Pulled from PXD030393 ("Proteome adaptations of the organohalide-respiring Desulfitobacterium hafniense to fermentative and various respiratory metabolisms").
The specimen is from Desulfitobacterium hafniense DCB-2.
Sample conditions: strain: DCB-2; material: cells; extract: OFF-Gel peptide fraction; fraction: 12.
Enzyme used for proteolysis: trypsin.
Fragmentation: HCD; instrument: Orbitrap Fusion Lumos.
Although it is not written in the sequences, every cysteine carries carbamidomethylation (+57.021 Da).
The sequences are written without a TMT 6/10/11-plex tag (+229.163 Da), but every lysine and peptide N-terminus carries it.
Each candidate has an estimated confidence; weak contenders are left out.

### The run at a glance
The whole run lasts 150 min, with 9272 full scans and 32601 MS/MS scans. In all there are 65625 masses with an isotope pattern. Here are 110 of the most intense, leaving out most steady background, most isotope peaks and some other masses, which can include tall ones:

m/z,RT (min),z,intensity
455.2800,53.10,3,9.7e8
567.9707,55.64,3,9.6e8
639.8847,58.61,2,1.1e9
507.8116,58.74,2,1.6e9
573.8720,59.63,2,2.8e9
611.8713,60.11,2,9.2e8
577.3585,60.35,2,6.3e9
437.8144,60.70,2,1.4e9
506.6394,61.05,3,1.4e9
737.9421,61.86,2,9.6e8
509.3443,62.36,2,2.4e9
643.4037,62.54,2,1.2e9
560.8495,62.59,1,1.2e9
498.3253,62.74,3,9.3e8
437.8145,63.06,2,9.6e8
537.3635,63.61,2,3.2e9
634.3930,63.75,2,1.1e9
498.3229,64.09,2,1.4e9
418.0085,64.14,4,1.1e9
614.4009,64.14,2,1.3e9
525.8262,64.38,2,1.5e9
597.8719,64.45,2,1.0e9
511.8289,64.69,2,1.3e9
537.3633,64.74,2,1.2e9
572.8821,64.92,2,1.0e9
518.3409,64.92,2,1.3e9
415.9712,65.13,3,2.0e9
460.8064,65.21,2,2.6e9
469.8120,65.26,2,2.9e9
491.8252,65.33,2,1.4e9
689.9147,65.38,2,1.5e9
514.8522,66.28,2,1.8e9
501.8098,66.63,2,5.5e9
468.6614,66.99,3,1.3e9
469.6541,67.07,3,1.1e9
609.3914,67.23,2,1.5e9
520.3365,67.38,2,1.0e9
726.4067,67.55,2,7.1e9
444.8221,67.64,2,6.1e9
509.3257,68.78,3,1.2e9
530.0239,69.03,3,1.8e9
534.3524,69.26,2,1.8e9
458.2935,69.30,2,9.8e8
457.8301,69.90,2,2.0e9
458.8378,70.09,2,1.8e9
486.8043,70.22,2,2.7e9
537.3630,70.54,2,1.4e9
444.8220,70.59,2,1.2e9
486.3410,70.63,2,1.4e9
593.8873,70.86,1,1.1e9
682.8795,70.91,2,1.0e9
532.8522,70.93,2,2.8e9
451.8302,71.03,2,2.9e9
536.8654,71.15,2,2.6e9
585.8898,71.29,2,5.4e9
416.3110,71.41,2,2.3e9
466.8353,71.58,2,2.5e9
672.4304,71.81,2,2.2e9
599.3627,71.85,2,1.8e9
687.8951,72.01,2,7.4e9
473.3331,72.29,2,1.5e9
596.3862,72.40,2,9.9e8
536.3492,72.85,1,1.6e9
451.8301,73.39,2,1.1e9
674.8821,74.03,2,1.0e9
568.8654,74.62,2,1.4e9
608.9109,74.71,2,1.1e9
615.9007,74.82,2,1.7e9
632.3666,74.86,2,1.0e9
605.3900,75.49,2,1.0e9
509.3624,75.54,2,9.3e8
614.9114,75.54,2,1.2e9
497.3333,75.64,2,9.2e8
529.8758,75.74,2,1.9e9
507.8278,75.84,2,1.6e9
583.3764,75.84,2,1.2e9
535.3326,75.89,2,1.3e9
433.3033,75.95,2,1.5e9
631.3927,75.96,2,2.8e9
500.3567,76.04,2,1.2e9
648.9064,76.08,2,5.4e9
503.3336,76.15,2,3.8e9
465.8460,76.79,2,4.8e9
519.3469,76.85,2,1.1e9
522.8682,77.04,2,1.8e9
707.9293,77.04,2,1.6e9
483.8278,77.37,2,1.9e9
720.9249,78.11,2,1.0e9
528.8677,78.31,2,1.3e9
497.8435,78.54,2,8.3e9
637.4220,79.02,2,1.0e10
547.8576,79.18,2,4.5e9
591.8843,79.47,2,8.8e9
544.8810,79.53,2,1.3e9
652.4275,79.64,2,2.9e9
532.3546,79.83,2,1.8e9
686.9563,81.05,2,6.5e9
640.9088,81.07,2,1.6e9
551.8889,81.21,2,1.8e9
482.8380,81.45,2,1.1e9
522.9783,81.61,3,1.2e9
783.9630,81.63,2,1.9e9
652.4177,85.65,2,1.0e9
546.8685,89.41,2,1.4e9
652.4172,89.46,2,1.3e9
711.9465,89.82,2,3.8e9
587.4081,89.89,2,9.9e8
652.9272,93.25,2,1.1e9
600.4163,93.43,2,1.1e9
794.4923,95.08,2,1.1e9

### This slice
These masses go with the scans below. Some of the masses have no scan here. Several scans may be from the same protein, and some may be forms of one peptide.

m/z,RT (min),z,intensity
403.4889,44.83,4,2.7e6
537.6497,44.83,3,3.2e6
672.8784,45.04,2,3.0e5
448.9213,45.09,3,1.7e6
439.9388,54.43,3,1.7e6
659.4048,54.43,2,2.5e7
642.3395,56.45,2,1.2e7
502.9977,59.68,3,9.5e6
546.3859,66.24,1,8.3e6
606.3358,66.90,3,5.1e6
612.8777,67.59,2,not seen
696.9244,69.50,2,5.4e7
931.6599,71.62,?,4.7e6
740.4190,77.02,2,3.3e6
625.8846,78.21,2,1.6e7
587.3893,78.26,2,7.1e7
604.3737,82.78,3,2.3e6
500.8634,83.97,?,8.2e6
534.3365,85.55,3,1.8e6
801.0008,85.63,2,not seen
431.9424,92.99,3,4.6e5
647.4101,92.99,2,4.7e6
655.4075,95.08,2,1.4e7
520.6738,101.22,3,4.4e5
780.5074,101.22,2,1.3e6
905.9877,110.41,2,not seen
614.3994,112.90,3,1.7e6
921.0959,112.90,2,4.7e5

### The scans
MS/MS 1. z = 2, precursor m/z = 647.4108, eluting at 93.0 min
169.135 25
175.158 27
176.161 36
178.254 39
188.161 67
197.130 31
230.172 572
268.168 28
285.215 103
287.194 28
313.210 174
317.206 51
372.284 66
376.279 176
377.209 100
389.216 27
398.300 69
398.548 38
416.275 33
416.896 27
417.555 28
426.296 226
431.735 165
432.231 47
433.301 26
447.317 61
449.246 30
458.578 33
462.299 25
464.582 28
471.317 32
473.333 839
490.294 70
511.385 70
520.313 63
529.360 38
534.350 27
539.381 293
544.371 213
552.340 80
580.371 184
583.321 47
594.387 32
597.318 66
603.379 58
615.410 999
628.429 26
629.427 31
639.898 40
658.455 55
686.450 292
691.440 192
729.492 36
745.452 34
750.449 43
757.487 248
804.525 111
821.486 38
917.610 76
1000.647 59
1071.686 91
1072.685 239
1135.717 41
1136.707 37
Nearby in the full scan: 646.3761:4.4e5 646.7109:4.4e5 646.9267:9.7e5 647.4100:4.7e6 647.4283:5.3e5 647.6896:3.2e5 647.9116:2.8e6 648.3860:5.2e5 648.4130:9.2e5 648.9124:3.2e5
Best candidate: M(+15.99)LLFAPK
Confidence in the match: 99%
Source protein: 4Fe-4S ferredoxin iron-sulfur binding domain protein (Dhaf_1905, B8FQQ6)
Peaks accounted for:
y1: 376.279
y2: 473.333
y3: 544.371
y4: 691.440
y5: 804.525
y6: 917.610
b1: 377.209
b2: 490.294
b3: 603.379
b4: 750.449
b5: 821.486
b2-CH4SO: 426.296
b3-CH4SO: 539.381
b4-CH4SO: 686.450
b5-CH4SO: 757.487
a2: 462.299
prec-CH4SO++: 615.410
tag ion: 230.172

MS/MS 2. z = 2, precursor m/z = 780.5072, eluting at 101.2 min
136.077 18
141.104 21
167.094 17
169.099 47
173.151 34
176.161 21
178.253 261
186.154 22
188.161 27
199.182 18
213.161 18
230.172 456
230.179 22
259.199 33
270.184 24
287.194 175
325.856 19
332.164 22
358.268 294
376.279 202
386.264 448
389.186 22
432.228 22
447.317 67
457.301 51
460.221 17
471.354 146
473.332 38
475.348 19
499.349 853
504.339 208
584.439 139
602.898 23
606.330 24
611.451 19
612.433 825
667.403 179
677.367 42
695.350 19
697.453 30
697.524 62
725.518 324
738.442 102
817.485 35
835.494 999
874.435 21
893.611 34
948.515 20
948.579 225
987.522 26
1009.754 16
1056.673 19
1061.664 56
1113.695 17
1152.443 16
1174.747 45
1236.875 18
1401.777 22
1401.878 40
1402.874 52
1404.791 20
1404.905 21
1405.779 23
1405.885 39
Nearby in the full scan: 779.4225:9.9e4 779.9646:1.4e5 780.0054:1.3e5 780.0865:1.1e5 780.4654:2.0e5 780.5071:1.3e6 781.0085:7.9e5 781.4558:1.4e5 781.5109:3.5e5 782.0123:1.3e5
Best candidate: GVLIIPAYGAK
Confidence in the match: 99%
Source protein: ATP-dependent DNA helicase replicase (Dhaf_2268, B8FST8)
Peaks accounted for:
y1: 376.279
y2: 447.317
y3: 504.339
y4: 667.403
y5: 738.442
y6: 835.494
y7: 948.579
y8: 1061.664
y9: 1174.747
b1: 287.194
b2: 386.264
b3: 499.349
b4: 612.433
b5: 725.518
b7: 893.611
b8: 1056.673
b9: 1113.695
a1: 259.199
a2: 358.268
a3: 471.354
a4: 584.439
a5: 697.524
internal-PA-CO: 141.104
internal-PA: 169.099
internal-VL: 213.161
internal-PAY: 332.164
internal-PAYG: 389.186
internal-PAYGA: 460.221
immonium Y: 136.077
tag ion: 230.172

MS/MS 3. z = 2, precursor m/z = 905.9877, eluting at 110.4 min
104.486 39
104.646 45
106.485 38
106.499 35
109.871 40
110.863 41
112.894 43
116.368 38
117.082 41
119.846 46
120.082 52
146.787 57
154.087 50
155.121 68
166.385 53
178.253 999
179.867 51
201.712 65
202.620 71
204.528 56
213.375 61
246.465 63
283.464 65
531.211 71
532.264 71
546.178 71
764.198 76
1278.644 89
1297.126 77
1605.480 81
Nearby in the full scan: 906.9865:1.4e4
Best candidate: no confident match

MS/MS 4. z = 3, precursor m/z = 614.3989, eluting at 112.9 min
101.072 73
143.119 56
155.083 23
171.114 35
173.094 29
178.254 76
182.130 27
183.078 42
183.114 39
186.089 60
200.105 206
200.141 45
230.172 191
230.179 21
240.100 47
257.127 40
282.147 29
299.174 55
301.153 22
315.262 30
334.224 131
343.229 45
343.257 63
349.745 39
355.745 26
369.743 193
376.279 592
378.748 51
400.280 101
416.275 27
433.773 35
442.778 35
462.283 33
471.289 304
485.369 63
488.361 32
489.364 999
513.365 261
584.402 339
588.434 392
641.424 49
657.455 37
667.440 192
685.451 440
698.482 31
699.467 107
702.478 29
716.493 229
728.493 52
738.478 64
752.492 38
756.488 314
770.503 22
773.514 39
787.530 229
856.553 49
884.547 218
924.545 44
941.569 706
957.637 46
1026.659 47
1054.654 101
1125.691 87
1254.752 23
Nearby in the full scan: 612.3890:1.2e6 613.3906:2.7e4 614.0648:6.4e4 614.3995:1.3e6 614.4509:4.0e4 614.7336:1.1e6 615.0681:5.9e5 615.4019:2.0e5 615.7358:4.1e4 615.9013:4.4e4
Best candidate: IGIATAQGLAQVLK
Confidence in the match: 99%
Source protein: Peptidase M22 glycoprotease (Dhaf_1391, B8G2C9)
Peaks accounted for:
y1: 376.279
y2: 489.364
y3: 588.434
y4: 716.493
y5: 787.530
y7: 957.637
b1: 343.257
b2: 400.280
b3: 513.365
b4: 584.402
b5: 685.451
b6: 756.488
b7: 884.547
b8: 941.569
b9: 1054.654
b10: 1125.691
y4-H2O: 698.482
y4-NH3: 699.467
y5-NH3: 770.503
b5-H2O: 667.440
b6-H2O: 738.478
b8-NH3: 924.545
a1: 315.262
a3: 485.369
a5: 657.455
a6: 728.493
a7: 856.553
a9: 1026.659
internal-GI-CO: 143.119
internal-AT-H2O: 155.083
internal-GI: 171.114
internal-AT: 173.094
internal-QG: 186.089
internal-AQ: 200.105
internal-AQG: 257.127
internal-QGL: 299.174
internal-TAQ: 301.153
immonium Q: 101.072
tag ion: 230.172

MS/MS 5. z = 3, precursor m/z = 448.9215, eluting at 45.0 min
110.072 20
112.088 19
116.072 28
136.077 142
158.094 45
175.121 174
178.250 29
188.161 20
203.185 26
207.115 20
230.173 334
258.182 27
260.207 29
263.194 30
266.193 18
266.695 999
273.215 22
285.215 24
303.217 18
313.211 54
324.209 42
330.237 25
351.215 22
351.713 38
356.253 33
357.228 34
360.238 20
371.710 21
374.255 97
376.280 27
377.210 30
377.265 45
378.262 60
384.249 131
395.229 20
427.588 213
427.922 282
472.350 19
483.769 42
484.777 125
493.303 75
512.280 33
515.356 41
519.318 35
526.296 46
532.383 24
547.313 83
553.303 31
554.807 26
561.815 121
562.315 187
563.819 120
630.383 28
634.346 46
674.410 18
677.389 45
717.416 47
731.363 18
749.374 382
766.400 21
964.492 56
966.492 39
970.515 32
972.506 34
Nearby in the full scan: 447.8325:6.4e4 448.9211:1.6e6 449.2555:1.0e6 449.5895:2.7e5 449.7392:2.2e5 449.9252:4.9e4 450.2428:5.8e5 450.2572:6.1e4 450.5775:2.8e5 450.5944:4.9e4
Best candidate: M(+15.99)AYSDKR
Confidence in the match: 95%
Source protein: Glycerate kinase (Dhaf_3291, B8G2F9)
Peaks accounted for:
y1: 175.121
y2: 532.383
y2++: 266.695
y3++: 324.209
y6++: 484.777
b1: 377.210
y1-NH3: 158.094
y2-NH3: 515.356
y2-NH3++: 258.182
y3-NH3: 630.383
y4-NH3: 717.416
b2-CH4SO: 384.249
b3-CH4SO: 547.313
b4-CH4SO: 634.346
b5-CH4SO: 749.374
prec-CH4SO+++: 427.588
immonium R-NH3: 112.088
immonium Y: 136.077
tag ion: 230.173
prec-CH4SO+++ isotope: 427.922

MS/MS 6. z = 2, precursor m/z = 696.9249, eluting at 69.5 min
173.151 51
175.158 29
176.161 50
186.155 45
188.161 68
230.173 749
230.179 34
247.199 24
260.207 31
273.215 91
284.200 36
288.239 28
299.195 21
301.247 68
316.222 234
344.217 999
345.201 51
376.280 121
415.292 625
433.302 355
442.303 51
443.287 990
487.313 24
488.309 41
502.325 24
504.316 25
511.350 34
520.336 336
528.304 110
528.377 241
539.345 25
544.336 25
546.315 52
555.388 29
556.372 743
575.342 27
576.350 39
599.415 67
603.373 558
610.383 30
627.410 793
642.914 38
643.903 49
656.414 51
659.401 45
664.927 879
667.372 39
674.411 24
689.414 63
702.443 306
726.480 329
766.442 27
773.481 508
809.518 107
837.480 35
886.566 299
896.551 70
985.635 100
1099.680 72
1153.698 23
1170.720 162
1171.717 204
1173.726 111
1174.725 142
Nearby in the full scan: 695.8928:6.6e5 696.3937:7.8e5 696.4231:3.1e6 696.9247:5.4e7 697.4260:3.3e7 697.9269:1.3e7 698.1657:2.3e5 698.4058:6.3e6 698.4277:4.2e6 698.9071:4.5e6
Best candidate: NVIAVM(+15.99)SGK
Confidence in the match: 99%
Source protein: Iron-sulfur cluster carrier protein (Dhaf_3049, B8G011)
Peaks accounted for:
y1: 376.280
y2: 433.302
y3: 520.336
y4: 667.372
y5: 766.442
y6: 837.480
b1: 344.217
b2: 443.287
b3: 556.372
b4: 627.410
b5: 726.480
y3-H2O: 502.325
y4-CH4SO: 603.373
y5-CH4SO: 702.443
y6-CH4SO: 773.481
y7-CH4SO: 886.566
y8-CH4SO: 985.635
b3-NH3: 539.345
b4-NH3: 610.383
b6-CH4SO: 809.518
b7-CH4SO: 896.551
a1: 316.222
a2: 415.292
a3: 528.377
a4: 599.415
prec-CH4SO++: 664.927
internal-VIA: 284.200
tag ion: 230.173

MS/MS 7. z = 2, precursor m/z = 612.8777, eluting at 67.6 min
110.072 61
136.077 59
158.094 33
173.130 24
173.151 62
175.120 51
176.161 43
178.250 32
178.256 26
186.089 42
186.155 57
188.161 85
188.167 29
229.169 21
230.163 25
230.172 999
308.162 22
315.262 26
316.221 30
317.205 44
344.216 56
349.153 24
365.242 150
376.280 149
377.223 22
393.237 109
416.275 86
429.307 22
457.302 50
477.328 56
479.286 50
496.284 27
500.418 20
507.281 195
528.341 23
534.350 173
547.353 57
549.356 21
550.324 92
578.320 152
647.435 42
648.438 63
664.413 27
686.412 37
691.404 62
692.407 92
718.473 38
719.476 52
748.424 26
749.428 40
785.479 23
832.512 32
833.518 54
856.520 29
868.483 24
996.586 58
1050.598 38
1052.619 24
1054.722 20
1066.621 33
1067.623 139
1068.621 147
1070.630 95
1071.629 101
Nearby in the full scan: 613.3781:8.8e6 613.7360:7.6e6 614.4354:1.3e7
Best candidate: YNALGTK
Confidence in the match: 99%
Source protein: ATPase (Dhaf_4450, B8FVQ3)
Peaks accounted for:
y1: 376.280
y2: 477.328
y3: 534.350
y4: 647.435
y5: 718.473
y6: 832.512
b1: 393.237
b2: 507.281
b3: 578.320
b4: 691.404
b5: 748.424
a1: 365.242
a2: 479.286
a3: 550.324
immonium Y: 136.077
tag ion: 230.172

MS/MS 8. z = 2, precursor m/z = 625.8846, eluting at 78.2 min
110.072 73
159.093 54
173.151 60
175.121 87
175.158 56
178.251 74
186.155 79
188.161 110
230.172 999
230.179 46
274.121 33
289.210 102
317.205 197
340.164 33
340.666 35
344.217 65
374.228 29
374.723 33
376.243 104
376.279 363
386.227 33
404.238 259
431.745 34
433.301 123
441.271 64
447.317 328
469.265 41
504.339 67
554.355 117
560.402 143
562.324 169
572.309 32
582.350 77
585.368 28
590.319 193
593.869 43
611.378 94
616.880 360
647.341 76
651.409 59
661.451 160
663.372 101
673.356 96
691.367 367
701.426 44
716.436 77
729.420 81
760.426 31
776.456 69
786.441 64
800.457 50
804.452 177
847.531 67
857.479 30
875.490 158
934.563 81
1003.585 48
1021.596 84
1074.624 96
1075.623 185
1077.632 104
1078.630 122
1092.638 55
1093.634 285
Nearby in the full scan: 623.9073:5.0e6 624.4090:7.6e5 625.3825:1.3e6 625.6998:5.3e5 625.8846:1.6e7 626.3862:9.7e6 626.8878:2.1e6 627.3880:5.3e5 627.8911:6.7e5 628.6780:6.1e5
Best candidate: SSWTIAK
Confidence in the match: 99%
Source protein: Binding-protein-dependent transport systems inner membrane component (Dhaf_1273, B8G212)
Peaks accounted for:
y1: 376.279
y2: 447.317
y3: 560.402
y4: 661.451
y5: 847.531
y6: 934.563
b1: 317.205
b2: 404.238
b3: 590.319
b4: 691.367
b5: 804.452
b6: 875.490
b2-H2O: 386.227
b3-H2O: 572.309
b4-H2O: 673.356
b5-H2O: 786.441
b6-H2O: 857.479
a1: 289.210
a2: 376.243
a3: 562.324
a4: 663.372
a5: 776.456
prec-H2O++: 616.880
internal-SW: 274.121
immonium W: 159.093
tag ion: 230.172

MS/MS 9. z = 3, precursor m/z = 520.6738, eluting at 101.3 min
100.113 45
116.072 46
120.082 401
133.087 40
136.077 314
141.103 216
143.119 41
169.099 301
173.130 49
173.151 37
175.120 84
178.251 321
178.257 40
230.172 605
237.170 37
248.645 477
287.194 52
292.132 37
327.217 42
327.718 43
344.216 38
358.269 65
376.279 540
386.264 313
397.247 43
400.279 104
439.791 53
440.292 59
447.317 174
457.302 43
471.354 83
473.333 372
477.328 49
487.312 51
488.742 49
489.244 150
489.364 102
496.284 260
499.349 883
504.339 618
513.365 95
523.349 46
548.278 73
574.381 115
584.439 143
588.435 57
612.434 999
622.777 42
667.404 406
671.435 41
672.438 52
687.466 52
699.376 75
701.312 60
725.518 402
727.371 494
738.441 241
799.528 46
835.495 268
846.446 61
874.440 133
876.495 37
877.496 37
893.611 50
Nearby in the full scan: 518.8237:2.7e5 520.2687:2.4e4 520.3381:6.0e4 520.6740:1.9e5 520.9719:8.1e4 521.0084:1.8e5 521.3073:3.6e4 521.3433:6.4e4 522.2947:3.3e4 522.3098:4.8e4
The same neutral mass as scan 2, in a different charge state and at about the same time. Recurring here: that scan's b5, b7, y1, y2, y3, y4, y5 and y6.
Best candidate: GVLIIPAYGAK
Confidence in the match: 99%
Source protein: ATP-dependent DNA helicase replicase (Dhaf_2268, B8FST8)
Peaks accounted for:
y1: 376.279
y2: 447.317
y3: 504.339
y4: 667.404
y5: 738.441
y6: 835.495
b1: 287.194
b2: 386.264
b3: 499.349
b4: 612.434
b5: 725.518
b7: 893.611
y3-NH3: 487.312
a2: 358.269
a3: 471.354
a4: 584.439
internal-PA-CO: 141.103
internal-PA: 169.099
internal-AYG: 292.132
immonium Y: 136.077
tag ion: 230.172

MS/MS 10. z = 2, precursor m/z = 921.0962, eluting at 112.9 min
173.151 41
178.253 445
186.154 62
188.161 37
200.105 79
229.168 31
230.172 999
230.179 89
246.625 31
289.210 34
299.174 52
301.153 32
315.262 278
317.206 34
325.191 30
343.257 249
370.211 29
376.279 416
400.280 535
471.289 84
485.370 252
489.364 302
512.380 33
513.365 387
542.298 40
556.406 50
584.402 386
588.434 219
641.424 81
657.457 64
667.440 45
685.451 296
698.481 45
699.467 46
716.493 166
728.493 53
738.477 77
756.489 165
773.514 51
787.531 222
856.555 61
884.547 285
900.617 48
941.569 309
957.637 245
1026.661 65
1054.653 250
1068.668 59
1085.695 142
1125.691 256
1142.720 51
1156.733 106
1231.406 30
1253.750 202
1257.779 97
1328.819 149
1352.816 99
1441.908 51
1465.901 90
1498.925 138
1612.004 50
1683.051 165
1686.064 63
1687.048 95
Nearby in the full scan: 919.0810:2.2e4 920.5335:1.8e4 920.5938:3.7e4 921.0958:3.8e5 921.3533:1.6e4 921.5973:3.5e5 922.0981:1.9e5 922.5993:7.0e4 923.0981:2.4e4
The same neutral mass as scan 4, in a different charge state and at about the same time. The peaks in common include that scan's b9, b10, y1, y2, y3, y4, y5 and y7.
Best candidate: IGIATAQGLAQVLK
Confidence in the match: 99%
Source protein: Peptidase M22 glycoprotease (Dhaf_1391, B8G2C9)
Peaks accounted for:
y1: 376.279
y2: 489.364
y3: 588.434
y4: 716.493
y5: 787.531
y6: 900.617
y7: 957.637
y8: 1085.695
y9: 1156.733
y10: 1257.779
y11: 1328.819
y12: 1441.908
y13: 1498.925
b1: 343.257
b2: 400.280
b3: 513.365
b4: 584.402
b5: 685.451
b6: 756.489
b7: 884.547
b8: 941.569
b9: 1054.653
b10: 1125.691
b11: 1253.750
b12: 1352.816
b13: 1465.901
y4-H2O: 698.481
y4-NH3: 699.467
y8-NH3: 1068.668
b5-H2O: 667.440
b6-H2O: 738.477
a1: 315.262
a3: 485.370
a4: 556.406
a5: 657.457
a6: 728.493
a7: 856.555
a9: 1026.661
internal-AQ: 200.105
internal-QGL: 299.174
internal-TAQ: 301.153
internal-AQGL: 370.211
tag ion: 230.172

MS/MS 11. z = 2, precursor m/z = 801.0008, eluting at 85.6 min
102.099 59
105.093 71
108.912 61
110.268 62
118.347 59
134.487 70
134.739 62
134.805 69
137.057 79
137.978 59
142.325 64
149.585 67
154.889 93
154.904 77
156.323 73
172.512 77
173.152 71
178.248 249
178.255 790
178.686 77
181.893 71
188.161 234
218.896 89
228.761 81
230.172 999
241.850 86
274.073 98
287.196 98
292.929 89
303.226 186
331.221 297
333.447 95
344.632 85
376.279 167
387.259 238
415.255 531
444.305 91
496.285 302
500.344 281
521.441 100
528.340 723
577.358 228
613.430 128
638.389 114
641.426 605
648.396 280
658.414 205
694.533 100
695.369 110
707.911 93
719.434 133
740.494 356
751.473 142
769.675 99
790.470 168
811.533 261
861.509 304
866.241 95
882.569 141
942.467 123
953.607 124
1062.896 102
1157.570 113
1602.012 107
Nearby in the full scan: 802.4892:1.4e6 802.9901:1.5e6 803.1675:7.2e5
Best candidate: GQLLVAAAAGSGK
Confidence in the match: 99%
Source protein: ATP-dependent helicase/nuclease subunit A (addA, B8FXD7)
Peaks accounted for:
y1: 376.279
y4: 577.358
y5: 648.396
y6: 719.434
y7: 790.470
y8: 861.509
b1: 287.196
b2: 415.255
b3: 528.340
b4: 641.426
b5: 740.494
b6: 811.533
b7: 882.569
b8: 953.607
a2: 387.259
a3: 500.344
a4: 613.430
tag ion: 230.172

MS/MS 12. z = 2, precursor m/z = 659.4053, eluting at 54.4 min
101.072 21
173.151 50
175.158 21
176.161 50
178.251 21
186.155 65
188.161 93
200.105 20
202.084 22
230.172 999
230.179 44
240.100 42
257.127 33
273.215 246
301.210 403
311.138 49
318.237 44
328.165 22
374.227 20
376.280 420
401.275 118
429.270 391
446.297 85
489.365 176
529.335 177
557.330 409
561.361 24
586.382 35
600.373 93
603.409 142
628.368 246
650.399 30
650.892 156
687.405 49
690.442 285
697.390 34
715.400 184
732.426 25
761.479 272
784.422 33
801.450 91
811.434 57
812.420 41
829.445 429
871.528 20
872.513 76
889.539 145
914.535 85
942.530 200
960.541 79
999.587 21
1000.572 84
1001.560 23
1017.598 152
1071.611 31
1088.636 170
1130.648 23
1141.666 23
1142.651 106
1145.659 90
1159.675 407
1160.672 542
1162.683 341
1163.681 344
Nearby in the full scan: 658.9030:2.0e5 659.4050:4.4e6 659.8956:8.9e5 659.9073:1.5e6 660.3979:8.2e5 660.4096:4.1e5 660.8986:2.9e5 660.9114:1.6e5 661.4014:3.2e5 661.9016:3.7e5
Best candidate: AQQASNIK
Confidence in the match: 99%
Source protein: Iron-sulfur cluster carrier protein (Dhaf_3049, B8G011)
Peaks accounted for:
y1: 376.280
y2: 489.365
y3: 603.409
y4: 690.442
y5: 761.479
y6: 889.539
y7: 1017.598
b1: 301.210
b2: 429.270
b3: 557.330
b4: 628.368
b5: 715.400
b6: 829.445
b7: 942.530
y3-NH3: 586.382
y6-H2O: 871.528
y6-NH3: 872.513
y7-H2O: 999.587
y7-NH3: 1000.572
b5-H2O: 697.390
b6-H2O: 811.434
b6-NH3: 812.420
a1: 273.215
a2: 401.275
a3: 529.335
a4: 600.373
a5: 687.405
a6: 801.450
a7: 914.535
prec-H2O++: 650.399
prec-NH3++: 650.892
internal-QA: 200.105
internal-SN: 202.084
internal-QQ: 257.127
internal-QQA: 328.165
immonium Q: 101.072
tag ion: 230.172

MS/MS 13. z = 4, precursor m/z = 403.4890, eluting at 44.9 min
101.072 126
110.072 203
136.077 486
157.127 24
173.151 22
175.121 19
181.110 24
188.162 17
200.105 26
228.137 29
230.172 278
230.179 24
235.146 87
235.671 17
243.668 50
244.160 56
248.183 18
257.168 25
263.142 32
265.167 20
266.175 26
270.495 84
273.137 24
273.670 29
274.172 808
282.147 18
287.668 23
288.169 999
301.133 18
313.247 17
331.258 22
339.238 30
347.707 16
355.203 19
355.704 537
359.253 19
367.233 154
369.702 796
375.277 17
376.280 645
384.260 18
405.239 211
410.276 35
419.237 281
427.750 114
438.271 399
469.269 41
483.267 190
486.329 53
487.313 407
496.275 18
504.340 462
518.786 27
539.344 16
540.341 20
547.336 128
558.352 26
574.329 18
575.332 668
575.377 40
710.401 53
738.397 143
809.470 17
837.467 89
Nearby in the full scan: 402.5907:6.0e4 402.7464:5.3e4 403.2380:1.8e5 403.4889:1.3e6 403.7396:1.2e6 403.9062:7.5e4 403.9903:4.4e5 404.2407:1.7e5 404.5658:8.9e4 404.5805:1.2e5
Best candidate: HAHYVQAAQK
Confidence in the match: 99%
Source protein: Binding-protein-dependent transport systems inner membrane component (Dhaf_1273, B8G212)
Peaks accounted for:
y1: 376.280
y2: 504.340
y3: 575.377
b1: 367.233
b2: 438.271
b3: 575.332
b3++: 288.169
b4: 738.397
b4++: 369.702
b5: 837.467
b5++: 419.237
b6++: 483.267
b7++: 518.786
y1-NH3: 359.253
y2-H2O: 486.329
y2-NH3: 487.313
y2-NH3++: 244.160
y3-NH3: 558.352
a1: 339.238
a2: 410.276
a3: 547.336
a4: 710.401
a5: 809.470
internal-QA: 200.105
internal-VQ: 228.137
internal-YV-CO: 235.146
internal-YV: 263.142
internal-HY-CO: 273.137
internal-HY: 301.133
immonium Q: 101.072
immonium H: 110.072
immonium Y: 136.077
tag ion: 230.172

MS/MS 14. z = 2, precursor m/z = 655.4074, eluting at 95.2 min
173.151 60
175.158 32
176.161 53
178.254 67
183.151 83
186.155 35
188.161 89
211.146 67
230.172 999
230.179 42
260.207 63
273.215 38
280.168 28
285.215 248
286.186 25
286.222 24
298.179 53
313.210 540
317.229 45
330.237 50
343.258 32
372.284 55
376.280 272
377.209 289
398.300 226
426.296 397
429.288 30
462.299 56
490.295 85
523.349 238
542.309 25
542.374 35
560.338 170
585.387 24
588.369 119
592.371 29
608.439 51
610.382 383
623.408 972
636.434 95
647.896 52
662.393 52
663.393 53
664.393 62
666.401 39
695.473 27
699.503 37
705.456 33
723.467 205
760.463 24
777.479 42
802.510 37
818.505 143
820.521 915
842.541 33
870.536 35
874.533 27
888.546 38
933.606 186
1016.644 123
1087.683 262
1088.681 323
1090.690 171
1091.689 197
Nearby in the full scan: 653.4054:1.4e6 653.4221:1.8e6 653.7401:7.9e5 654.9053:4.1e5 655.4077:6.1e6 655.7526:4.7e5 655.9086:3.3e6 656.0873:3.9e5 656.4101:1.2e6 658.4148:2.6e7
Best candidate: M(+15.99)LPLSFK
Confidence in the match: 99%
Source protein: ATPase (Dhaf_4450, B8FVQ3)
Peaks accounted for:
y1: 376.280
y2: 523.349
y3: 610.382
y4: 723.467
y5: 820.521
y6: 933.606
b1: 377.209
b2: 490.295
y3-H2O: 592.371
y4-H2O: 705.456
y5-H2O: 802.510
b2-CH4SO: 426.296
b4-CH4SO: 636.434
b6-CH4SO: 870.536
a2: 462.299
prec-CH4SO++: 623.408
internal-PLS-H2O: 280.168
internal-PLS: 298.179
tag ion: 230.172

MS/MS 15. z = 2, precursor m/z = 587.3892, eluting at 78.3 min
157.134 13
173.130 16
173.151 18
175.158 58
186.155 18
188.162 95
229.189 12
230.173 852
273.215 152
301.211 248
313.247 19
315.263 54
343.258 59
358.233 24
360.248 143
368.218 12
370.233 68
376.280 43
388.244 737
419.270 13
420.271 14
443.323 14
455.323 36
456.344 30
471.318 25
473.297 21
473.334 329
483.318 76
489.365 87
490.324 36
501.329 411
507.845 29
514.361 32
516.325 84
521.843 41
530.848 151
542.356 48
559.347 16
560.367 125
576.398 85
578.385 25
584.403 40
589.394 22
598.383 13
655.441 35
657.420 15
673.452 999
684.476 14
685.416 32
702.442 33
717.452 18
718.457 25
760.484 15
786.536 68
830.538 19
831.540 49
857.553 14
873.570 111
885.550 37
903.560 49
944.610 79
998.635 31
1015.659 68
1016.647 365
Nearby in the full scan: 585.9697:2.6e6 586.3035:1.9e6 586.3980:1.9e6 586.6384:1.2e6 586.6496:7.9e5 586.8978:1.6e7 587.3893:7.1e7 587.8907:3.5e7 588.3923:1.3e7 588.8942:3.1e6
Best candidate: ASIPSKL
Confidence in the match: 99%
Source protein: Methyltransferase type 11 (Dhaf_0334, B8G0Y2)
Peaks accounted for:
y2: 489.365
y3: 576.398
y4: 673.452
y5: 786.536
y6: 873.570
b1: 301.211
b2: 388.244
b3: 501.329
b4: 598.383
b5: 685.416
b6++: 521.843
y4-H2O: 655.441
b2-H2O: 370.233
b3-H2O: 483.318
a1: 273.215
a2: 360.248
a3: 473.334
a5: 657.420
prec-H2O++: 578.385
internal-PSK: 542.356
tag ion: 230.173

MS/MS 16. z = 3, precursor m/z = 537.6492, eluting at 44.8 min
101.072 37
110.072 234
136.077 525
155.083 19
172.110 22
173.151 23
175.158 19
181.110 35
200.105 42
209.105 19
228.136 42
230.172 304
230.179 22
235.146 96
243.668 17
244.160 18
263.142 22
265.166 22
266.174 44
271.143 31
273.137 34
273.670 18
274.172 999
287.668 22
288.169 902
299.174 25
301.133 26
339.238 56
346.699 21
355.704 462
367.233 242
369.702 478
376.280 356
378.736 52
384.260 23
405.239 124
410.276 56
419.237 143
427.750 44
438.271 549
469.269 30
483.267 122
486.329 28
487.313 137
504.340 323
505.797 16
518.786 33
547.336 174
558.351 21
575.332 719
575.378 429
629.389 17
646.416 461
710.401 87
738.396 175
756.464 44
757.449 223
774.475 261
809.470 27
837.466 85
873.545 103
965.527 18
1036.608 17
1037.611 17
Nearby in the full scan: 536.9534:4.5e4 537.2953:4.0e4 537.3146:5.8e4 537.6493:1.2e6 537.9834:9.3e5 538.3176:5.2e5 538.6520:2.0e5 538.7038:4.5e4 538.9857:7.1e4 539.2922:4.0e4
Same neutral mass as scan 13, at another charge and at about the same time. Shared peaks include scan 13's b4++, b5, b5++, b6++, b7++, y1, y2 and y3.
Best candidate: HAHYVQAAQK
Confidence in the match: 99%
Source protein: Binding-protein-dependent transport systems inner membrane component (Dhaf_1273, B8G212)
Peaks accounted for:
y1: 376.280
y2: 504.340
y3: 575.378
y4: 646.416
y5: 774.475
y6: 873.545
y7: 1036.608
b1: 367.233
b2: 438.271
b3: 575.332
b3++: 288.169
b4: 738.396
b4++: 369.702
b5: 837.466
b5++: 419.237
b6: 965.527
b6++: 483.267
b7++: 518.786
y2-H2O: 486.329
y2-NH3: 487.313
y2-NH3++: 244.160
y3-NH3: 558.351
y4-NH3: 629.389
y5-NH3: 757.449
a1: 339.238
a2: 410.276
a3: 547.336
a4: 710.401
a5: 809.470
internal-QA-CO: 172.110
internal-AH-CO: 181.110
internal-QA: 200.105
internal-AH: 209.105
internal-VQ: 228.136
internal-YV-CO: 235.146
internal-YV: 263.142
internal-QAA: 271.143
internal-HY-CO: 273.137
internal-VQA: 299.174
internal-HY: 301.133
immonium Q: 101.072
immonium H: 110.072
immonium Y: 136.077
tag ion: 230.172
y7 isotope: 1037.611

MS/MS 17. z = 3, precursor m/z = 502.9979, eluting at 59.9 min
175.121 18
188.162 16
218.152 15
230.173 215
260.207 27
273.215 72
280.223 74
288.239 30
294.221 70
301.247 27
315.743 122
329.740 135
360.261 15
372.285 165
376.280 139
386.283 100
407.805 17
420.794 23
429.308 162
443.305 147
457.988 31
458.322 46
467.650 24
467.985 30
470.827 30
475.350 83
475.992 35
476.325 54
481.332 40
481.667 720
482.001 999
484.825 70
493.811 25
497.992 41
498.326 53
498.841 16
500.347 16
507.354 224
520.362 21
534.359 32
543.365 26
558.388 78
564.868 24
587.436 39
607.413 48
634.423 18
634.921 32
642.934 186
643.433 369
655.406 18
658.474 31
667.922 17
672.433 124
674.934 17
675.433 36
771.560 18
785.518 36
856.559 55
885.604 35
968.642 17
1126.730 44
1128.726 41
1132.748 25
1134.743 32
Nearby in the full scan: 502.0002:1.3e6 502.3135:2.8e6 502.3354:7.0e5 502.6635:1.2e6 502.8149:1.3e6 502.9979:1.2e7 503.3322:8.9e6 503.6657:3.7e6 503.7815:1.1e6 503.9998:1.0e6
Best candidate: KAINM(+15.99)VK
Confidence in the match: 99%
Source protein: Iron-sulfur cluster carrier protein (Dhaf_3049, B8G011)
Peaks accounted for:
y1: 376.280
y2: 475.350
b1: 587.436
b1++: 294.221
b2: 658.474
b2++: 329.740
b3: 771.560
b3++: 386.283
b4: 885.604
b4++: 443.305
y2-NH3: 458.322
y3-CH4SO: 558.388
y4-CH4SO: 672.433
y5-CH4SO: 785.518
y6-CH4SO: 856.559
b5-CH4SO: 968.642
prec-CH4SO+++: 481.667
tag ion: 230.173
prec-CH4SO+++ isotope: 482.001

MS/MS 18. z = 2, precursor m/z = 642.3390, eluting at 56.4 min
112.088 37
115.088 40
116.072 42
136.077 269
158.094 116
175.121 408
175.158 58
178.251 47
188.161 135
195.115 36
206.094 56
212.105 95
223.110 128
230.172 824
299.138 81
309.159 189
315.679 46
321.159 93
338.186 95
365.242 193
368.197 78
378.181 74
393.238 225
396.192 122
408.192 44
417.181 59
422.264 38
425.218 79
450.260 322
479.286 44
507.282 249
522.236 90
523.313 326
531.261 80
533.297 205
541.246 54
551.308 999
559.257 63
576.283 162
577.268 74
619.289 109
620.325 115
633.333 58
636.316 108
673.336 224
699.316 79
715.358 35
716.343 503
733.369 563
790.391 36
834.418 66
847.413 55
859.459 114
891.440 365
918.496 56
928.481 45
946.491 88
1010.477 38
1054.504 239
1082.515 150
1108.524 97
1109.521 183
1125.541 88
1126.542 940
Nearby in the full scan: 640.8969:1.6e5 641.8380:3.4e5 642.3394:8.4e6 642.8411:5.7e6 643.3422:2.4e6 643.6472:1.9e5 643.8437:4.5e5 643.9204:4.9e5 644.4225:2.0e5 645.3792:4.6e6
Best candidate: YGTPPNSYR
Confidence in the match: 99%
Source protein: Methyltransferase type 11 (Dhaf_0334, B8G0Y2)
Peaks accounted for:
y1: 175.121
y2: 338.186
y3: 425.218
y5: 636.316
y6: 733.369
y7: 834.418
y8: 891.440
b1: 393.238
b2: 450.260
b3: 551.308
b6: 859.459
b7: 946.491
y1-NH3: 158.094
y2-NH3: 321.159
y3-NH3: 408.192
y4-NH3: 522.236
y5-NH3: 619.289
y6-H2O: 715.358
y6-NH3: 716.343
b3-H2O: 533.297
b7-H2O: 928.481
a1: 365.242
a2: 422.264
a3: 523.313
a7: 918.496
prec-H2O++: 633.333
internal-PP: 195.115
internal-PN: 212.105
internal-PNS: 299.138
internal-PPN: 309.159
internal-PPNS: 396.192
internal-PPNSY: 559.257
immonium R-NH3: 112.088
immonium Y: 136.077
tag ion: 230.172

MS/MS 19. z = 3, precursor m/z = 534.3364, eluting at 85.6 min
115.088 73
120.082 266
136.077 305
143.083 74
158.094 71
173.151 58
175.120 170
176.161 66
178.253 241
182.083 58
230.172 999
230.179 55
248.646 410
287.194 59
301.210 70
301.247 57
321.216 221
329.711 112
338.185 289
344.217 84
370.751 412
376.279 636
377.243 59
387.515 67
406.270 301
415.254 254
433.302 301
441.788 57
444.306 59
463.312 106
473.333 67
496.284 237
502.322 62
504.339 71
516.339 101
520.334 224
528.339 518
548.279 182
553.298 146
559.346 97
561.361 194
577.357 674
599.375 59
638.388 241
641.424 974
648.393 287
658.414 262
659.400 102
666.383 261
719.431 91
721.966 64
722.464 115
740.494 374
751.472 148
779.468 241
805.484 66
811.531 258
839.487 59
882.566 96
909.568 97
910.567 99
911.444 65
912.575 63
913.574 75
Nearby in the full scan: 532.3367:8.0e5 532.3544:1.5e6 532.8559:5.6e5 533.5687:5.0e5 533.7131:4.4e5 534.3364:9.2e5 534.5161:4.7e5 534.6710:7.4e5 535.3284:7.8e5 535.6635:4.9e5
Same neutral mass as scan 11, at another charge and at about the same time. Shared peaks include that scan's b4, b5, b6, b7, y1, y4, y5 and y6.
Best candidate: GQLLVAAAAGSGK
Confidence in the match: 99%
Source protein: ATP-dependent helicase/nuclease subunit A (addA, B8FXD7)
Peaks accounted for:
y1: 376.279
y2: 433.302
y3: 520.334
y4: 577.357
y5: 648.393
y6: 719.431
b1: 287.194
b2: 415.254
b3: 528.339
b4: 641.424
b5: 740.494
b6: 811.531
b7: 882.566
y3-H2O: 502.322
y4-H2O: 559.346
tag ion: 230.172

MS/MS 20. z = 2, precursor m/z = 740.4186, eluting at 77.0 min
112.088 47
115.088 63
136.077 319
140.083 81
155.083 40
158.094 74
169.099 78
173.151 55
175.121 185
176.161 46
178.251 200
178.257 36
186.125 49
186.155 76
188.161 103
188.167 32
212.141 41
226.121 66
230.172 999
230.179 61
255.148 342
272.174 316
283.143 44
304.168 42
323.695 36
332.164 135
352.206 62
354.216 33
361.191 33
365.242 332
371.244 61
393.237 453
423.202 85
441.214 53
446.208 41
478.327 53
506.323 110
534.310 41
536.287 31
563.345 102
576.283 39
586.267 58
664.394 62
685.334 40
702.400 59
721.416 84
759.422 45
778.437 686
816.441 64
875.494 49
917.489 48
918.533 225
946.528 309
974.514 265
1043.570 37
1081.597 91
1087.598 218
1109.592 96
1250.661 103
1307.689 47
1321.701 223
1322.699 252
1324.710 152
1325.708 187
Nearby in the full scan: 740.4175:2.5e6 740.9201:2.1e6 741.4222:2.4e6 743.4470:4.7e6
Best candidate: YIGTGGPAYVPR
Confidence in the match: 99%
Source protein: PHP domain protein (Dhaf_3099, B8G061)
Peaks accounted for:
y1: 175.121
y2: 272.174
y3: 371.244
y4: 534.310
y6: 702.400
y7: 759.422
y8: 816.441
y9: 917.489
y10: 974.514
y11: 1087.598
b1: 393.237
b2: 506.323
b3: 563.345
b4: 664.394
b5: 721.416
b6: 778.437
b7: 875.494
b8: 946.528
b9: 1109.592
y1-NH3: 158.094
y2-NH3: 255.148
y3-NH3: 354.216
a1: 365.242
a2: 478.327
a8: 918.533
a9: 1081.597
internal-GP: 155.083
internal-PA: 169.099
internal-GPA: 226.121
internal-GGPA: 283.143
internal-PAY: 332.164
immonium R-NH3: 112.088
immonium Y: 136.077
tag ion: 230.172

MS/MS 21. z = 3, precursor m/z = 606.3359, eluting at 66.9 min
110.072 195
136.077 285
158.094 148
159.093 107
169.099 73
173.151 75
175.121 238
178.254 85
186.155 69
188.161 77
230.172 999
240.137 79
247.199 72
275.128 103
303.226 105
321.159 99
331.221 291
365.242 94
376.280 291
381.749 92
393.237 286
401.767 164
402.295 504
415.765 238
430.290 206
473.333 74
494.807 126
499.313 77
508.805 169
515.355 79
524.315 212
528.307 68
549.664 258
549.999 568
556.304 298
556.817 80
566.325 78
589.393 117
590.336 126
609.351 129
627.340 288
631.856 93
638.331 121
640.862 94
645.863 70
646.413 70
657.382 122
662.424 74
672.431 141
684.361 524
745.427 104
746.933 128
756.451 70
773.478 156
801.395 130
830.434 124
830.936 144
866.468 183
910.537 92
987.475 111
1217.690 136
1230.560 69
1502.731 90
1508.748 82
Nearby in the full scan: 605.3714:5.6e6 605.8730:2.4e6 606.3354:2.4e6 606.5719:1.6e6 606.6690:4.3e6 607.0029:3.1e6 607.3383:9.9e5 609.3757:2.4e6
Best candidate: KNEWYTAQYR
Confidence in the match: 99%
Source protein: Peptidase M22 glycoprotease (Dhaf_1391, B8G2C9)
Peaks accounted for:
y1: 175.121
y5: 638.331
y6: 801.395
y7: 987.475
y9: 1230.560
b3++: 415.765
b4++: 508.805
b5++: 590.336
b6++: 640.862
y1-NH3: 158.094
y2-NH3: 321.159
b6-H2O++: 631.856
immonium Y: 136.077
immonium W: 159.093
tag ion: 230.172

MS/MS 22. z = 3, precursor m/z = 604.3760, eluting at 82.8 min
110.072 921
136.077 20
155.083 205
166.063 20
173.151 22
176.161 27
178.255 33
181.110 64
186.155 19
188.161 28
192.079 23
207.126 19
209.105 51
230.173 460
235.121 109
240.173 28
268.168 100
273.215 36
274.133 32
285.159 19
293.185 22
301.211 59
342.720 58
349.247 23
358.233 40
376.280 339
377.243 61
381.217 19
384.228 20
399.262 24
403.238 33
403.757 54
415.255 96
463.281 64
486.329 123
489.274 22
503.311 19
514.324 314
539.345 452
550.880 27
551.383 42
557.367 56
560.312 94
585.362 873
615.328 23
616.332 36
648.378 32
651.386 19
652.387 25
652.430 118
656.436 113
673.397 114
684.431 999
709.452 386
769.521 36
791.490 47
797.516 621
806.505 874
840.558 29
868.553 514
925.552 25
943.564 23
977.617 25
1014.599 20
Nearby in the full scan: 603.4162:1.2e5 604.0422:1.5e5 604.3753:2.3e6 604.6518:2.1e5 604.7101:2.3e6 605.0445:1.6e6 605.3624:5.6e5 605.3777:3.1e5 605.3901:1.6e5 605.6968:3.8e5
Best candidate: AGGVAVLAHPGIYK
Confidence in the match: 99%
Source protein: PHP domain protein (Dhaf_3099, B8G061)
Peaks accounted for:
y1: 376.280
y2: 539.345
y3: 652.430
y4: 709.452
y5: 806.505
y5++: 403.757
y6: 943.564
y7: 1014.599
b1: 301.211
b2: 358.233
b3: 415.255
b4: 514.324
b5: 585.362
b6: 684.431
b7: 797.516
b8: 868.553
b9++: 503.311
a1: 273.215
a4: 486.329
a5: 557.367
a6: 656.436
a7: 769.521
a8: 840.558
internal-PG: 155.083
internal-AH-CO: 181.110
internal-HP-CO: 207.126
internal-AH: 209.105
internal-HP: 235.121
internal-PGI: 268.168
internal-GGVA: 285.159
immonium H: 110.072
immonium Y: 136.077
tag ion: 230.173

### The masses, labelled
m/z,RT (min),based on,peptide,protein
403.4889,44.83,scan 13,HAHYVQAAQK,Binding-protein-dependent transport systems inner membrane component (B8G212)
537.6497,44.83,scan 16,HAHYVQAAQK,Binding-protein-dependent transport systems inner membrane component (B8G212)
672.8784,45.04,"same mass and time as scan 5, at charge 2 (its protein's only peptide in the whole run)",M(+15.99)AYSDKR,Glycerate kinase (B8G2F9) (rests on one peptide)
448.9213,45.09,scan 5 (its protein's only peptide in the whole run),M(+15.99)AYSDKR,Glycerate kinase (B8G2F9) (rests on one peptide)
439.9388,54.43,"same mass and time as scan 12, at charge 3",AQQASNIK,Iron-sulfur cluster carrier protein (B8G011)
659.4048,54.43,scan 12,AQQASNIK,Iron-sulfur cluster carrier protein (B8G011)
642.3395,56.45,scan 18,YGTPPNSYR,Methyltransferase type 11 (B8G0Y2)
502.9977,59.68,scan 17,KAINM(+15.99)VK,Iron-sulfur cluster carrier protein (B8G011)
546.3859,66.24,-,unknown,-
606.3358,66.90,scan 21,KNEWYTAQYR,Peptidase M22 glycoprotease (B8G2C9)
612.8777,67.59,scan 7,YNALGTK,ATPase (B8FVQ3)
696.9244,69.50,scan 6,NVIAVM(+15.99)SGK,Iron-sulfur cluster carrier protein (B8G011)
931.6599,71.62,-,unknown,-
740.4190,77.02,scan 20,YIGTGGPAYVPR,PHP domain protein (B8G061)
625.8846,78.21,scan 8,SSWTIAK,Binding-protein-dependent transport systems inner membrane component (B8G212)
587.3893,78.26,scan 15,ASIPSKL,Methyltransferase type 11 (B8G0Y2)
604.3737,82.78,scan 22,AGGVAVLAHPGIYK,PHP domain protein (B8G061)
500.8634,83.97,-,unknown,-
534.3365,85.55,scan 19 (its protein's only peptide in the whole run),GQLLVAAAAGSGK,addA (rests on one peptide)
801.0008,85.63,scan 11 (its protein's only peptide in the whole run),GQLLVAAAAGSGK,addA (rests on one peptide)
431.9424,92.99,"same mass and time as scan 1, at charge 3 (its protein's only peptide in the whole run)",M(+15.99)LLFAPK,4Fe-4S ferredoxin iron-sulfur binding domain protein (B8FQQ6) (rests on one peptide)
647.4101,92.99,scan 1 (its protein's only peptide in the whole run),M(+15.99)LLFAPK,4Fe-4S ferredoxin iron-sulfur binding domain protein (B8FQQ6) (rests on one peptide)
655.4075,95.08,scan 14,M(+15.99)LPLSFK,ATPase (B8FVQ3)
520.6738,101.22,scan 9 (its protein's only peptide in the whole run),GVLIIPAYGAK,ATP-dependent DNA helicase replicase (B8FST8) (rests on one peptide)
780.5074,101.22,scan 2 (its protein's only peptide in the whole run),GVLIIPAYGAK,ATP-dependent DNA helicase replicase (B8FST8) (rests on one peptide)
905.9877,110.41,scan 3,unknown,-
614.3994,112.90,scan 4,IGIATAQGLAQVLK,Peptidase M22 glycoprotease (B8G2C9)
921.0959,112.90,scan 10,IGIATAQGLAQVLK,Peptidase M22 glycoprotease (B8G2C9)

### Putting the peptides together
- Scans 4, 10 and 21: 2 peptides of Peptidase M22 glycoprotease (Dhaf_1391, B8G2C9). These scans cover residues 74-87 and 118-127 of its 238 residues.
- Scans 6, 12 and 17: 3 peptides of Iron-sulfur cluster carrier protein (Dhaf_3049, B8G011). These scans cover residues 29-45 and 188-194 of its 281 residues.
- Scans 7 and 14: 2 peptides of ATPase (Dhaf_4450, B8FVQ3). These scans cover residues 140-146 and 289-295 of its 398 residues.
- Scans 8, 13 and 16: 2 peptides of Binding-protein-dependent transport systems inner membrane component (Dhaf_1273, B8G212). These scans cover residues 173-182 and 186-192 of its 286 residues.
- Scans 15 and 18: 2 peptides of Methyltransferase type 11 (Dhaf_0334, B8G0Y2). These scans cover residues 175-183 and 251-257 of its 257 residues.
- Scans 20 and 22: 2 peptides of PHP domain protein (Dhaf_3099, B8G061). These scans cover residues 163-174 and 189-202 of its 286 residues.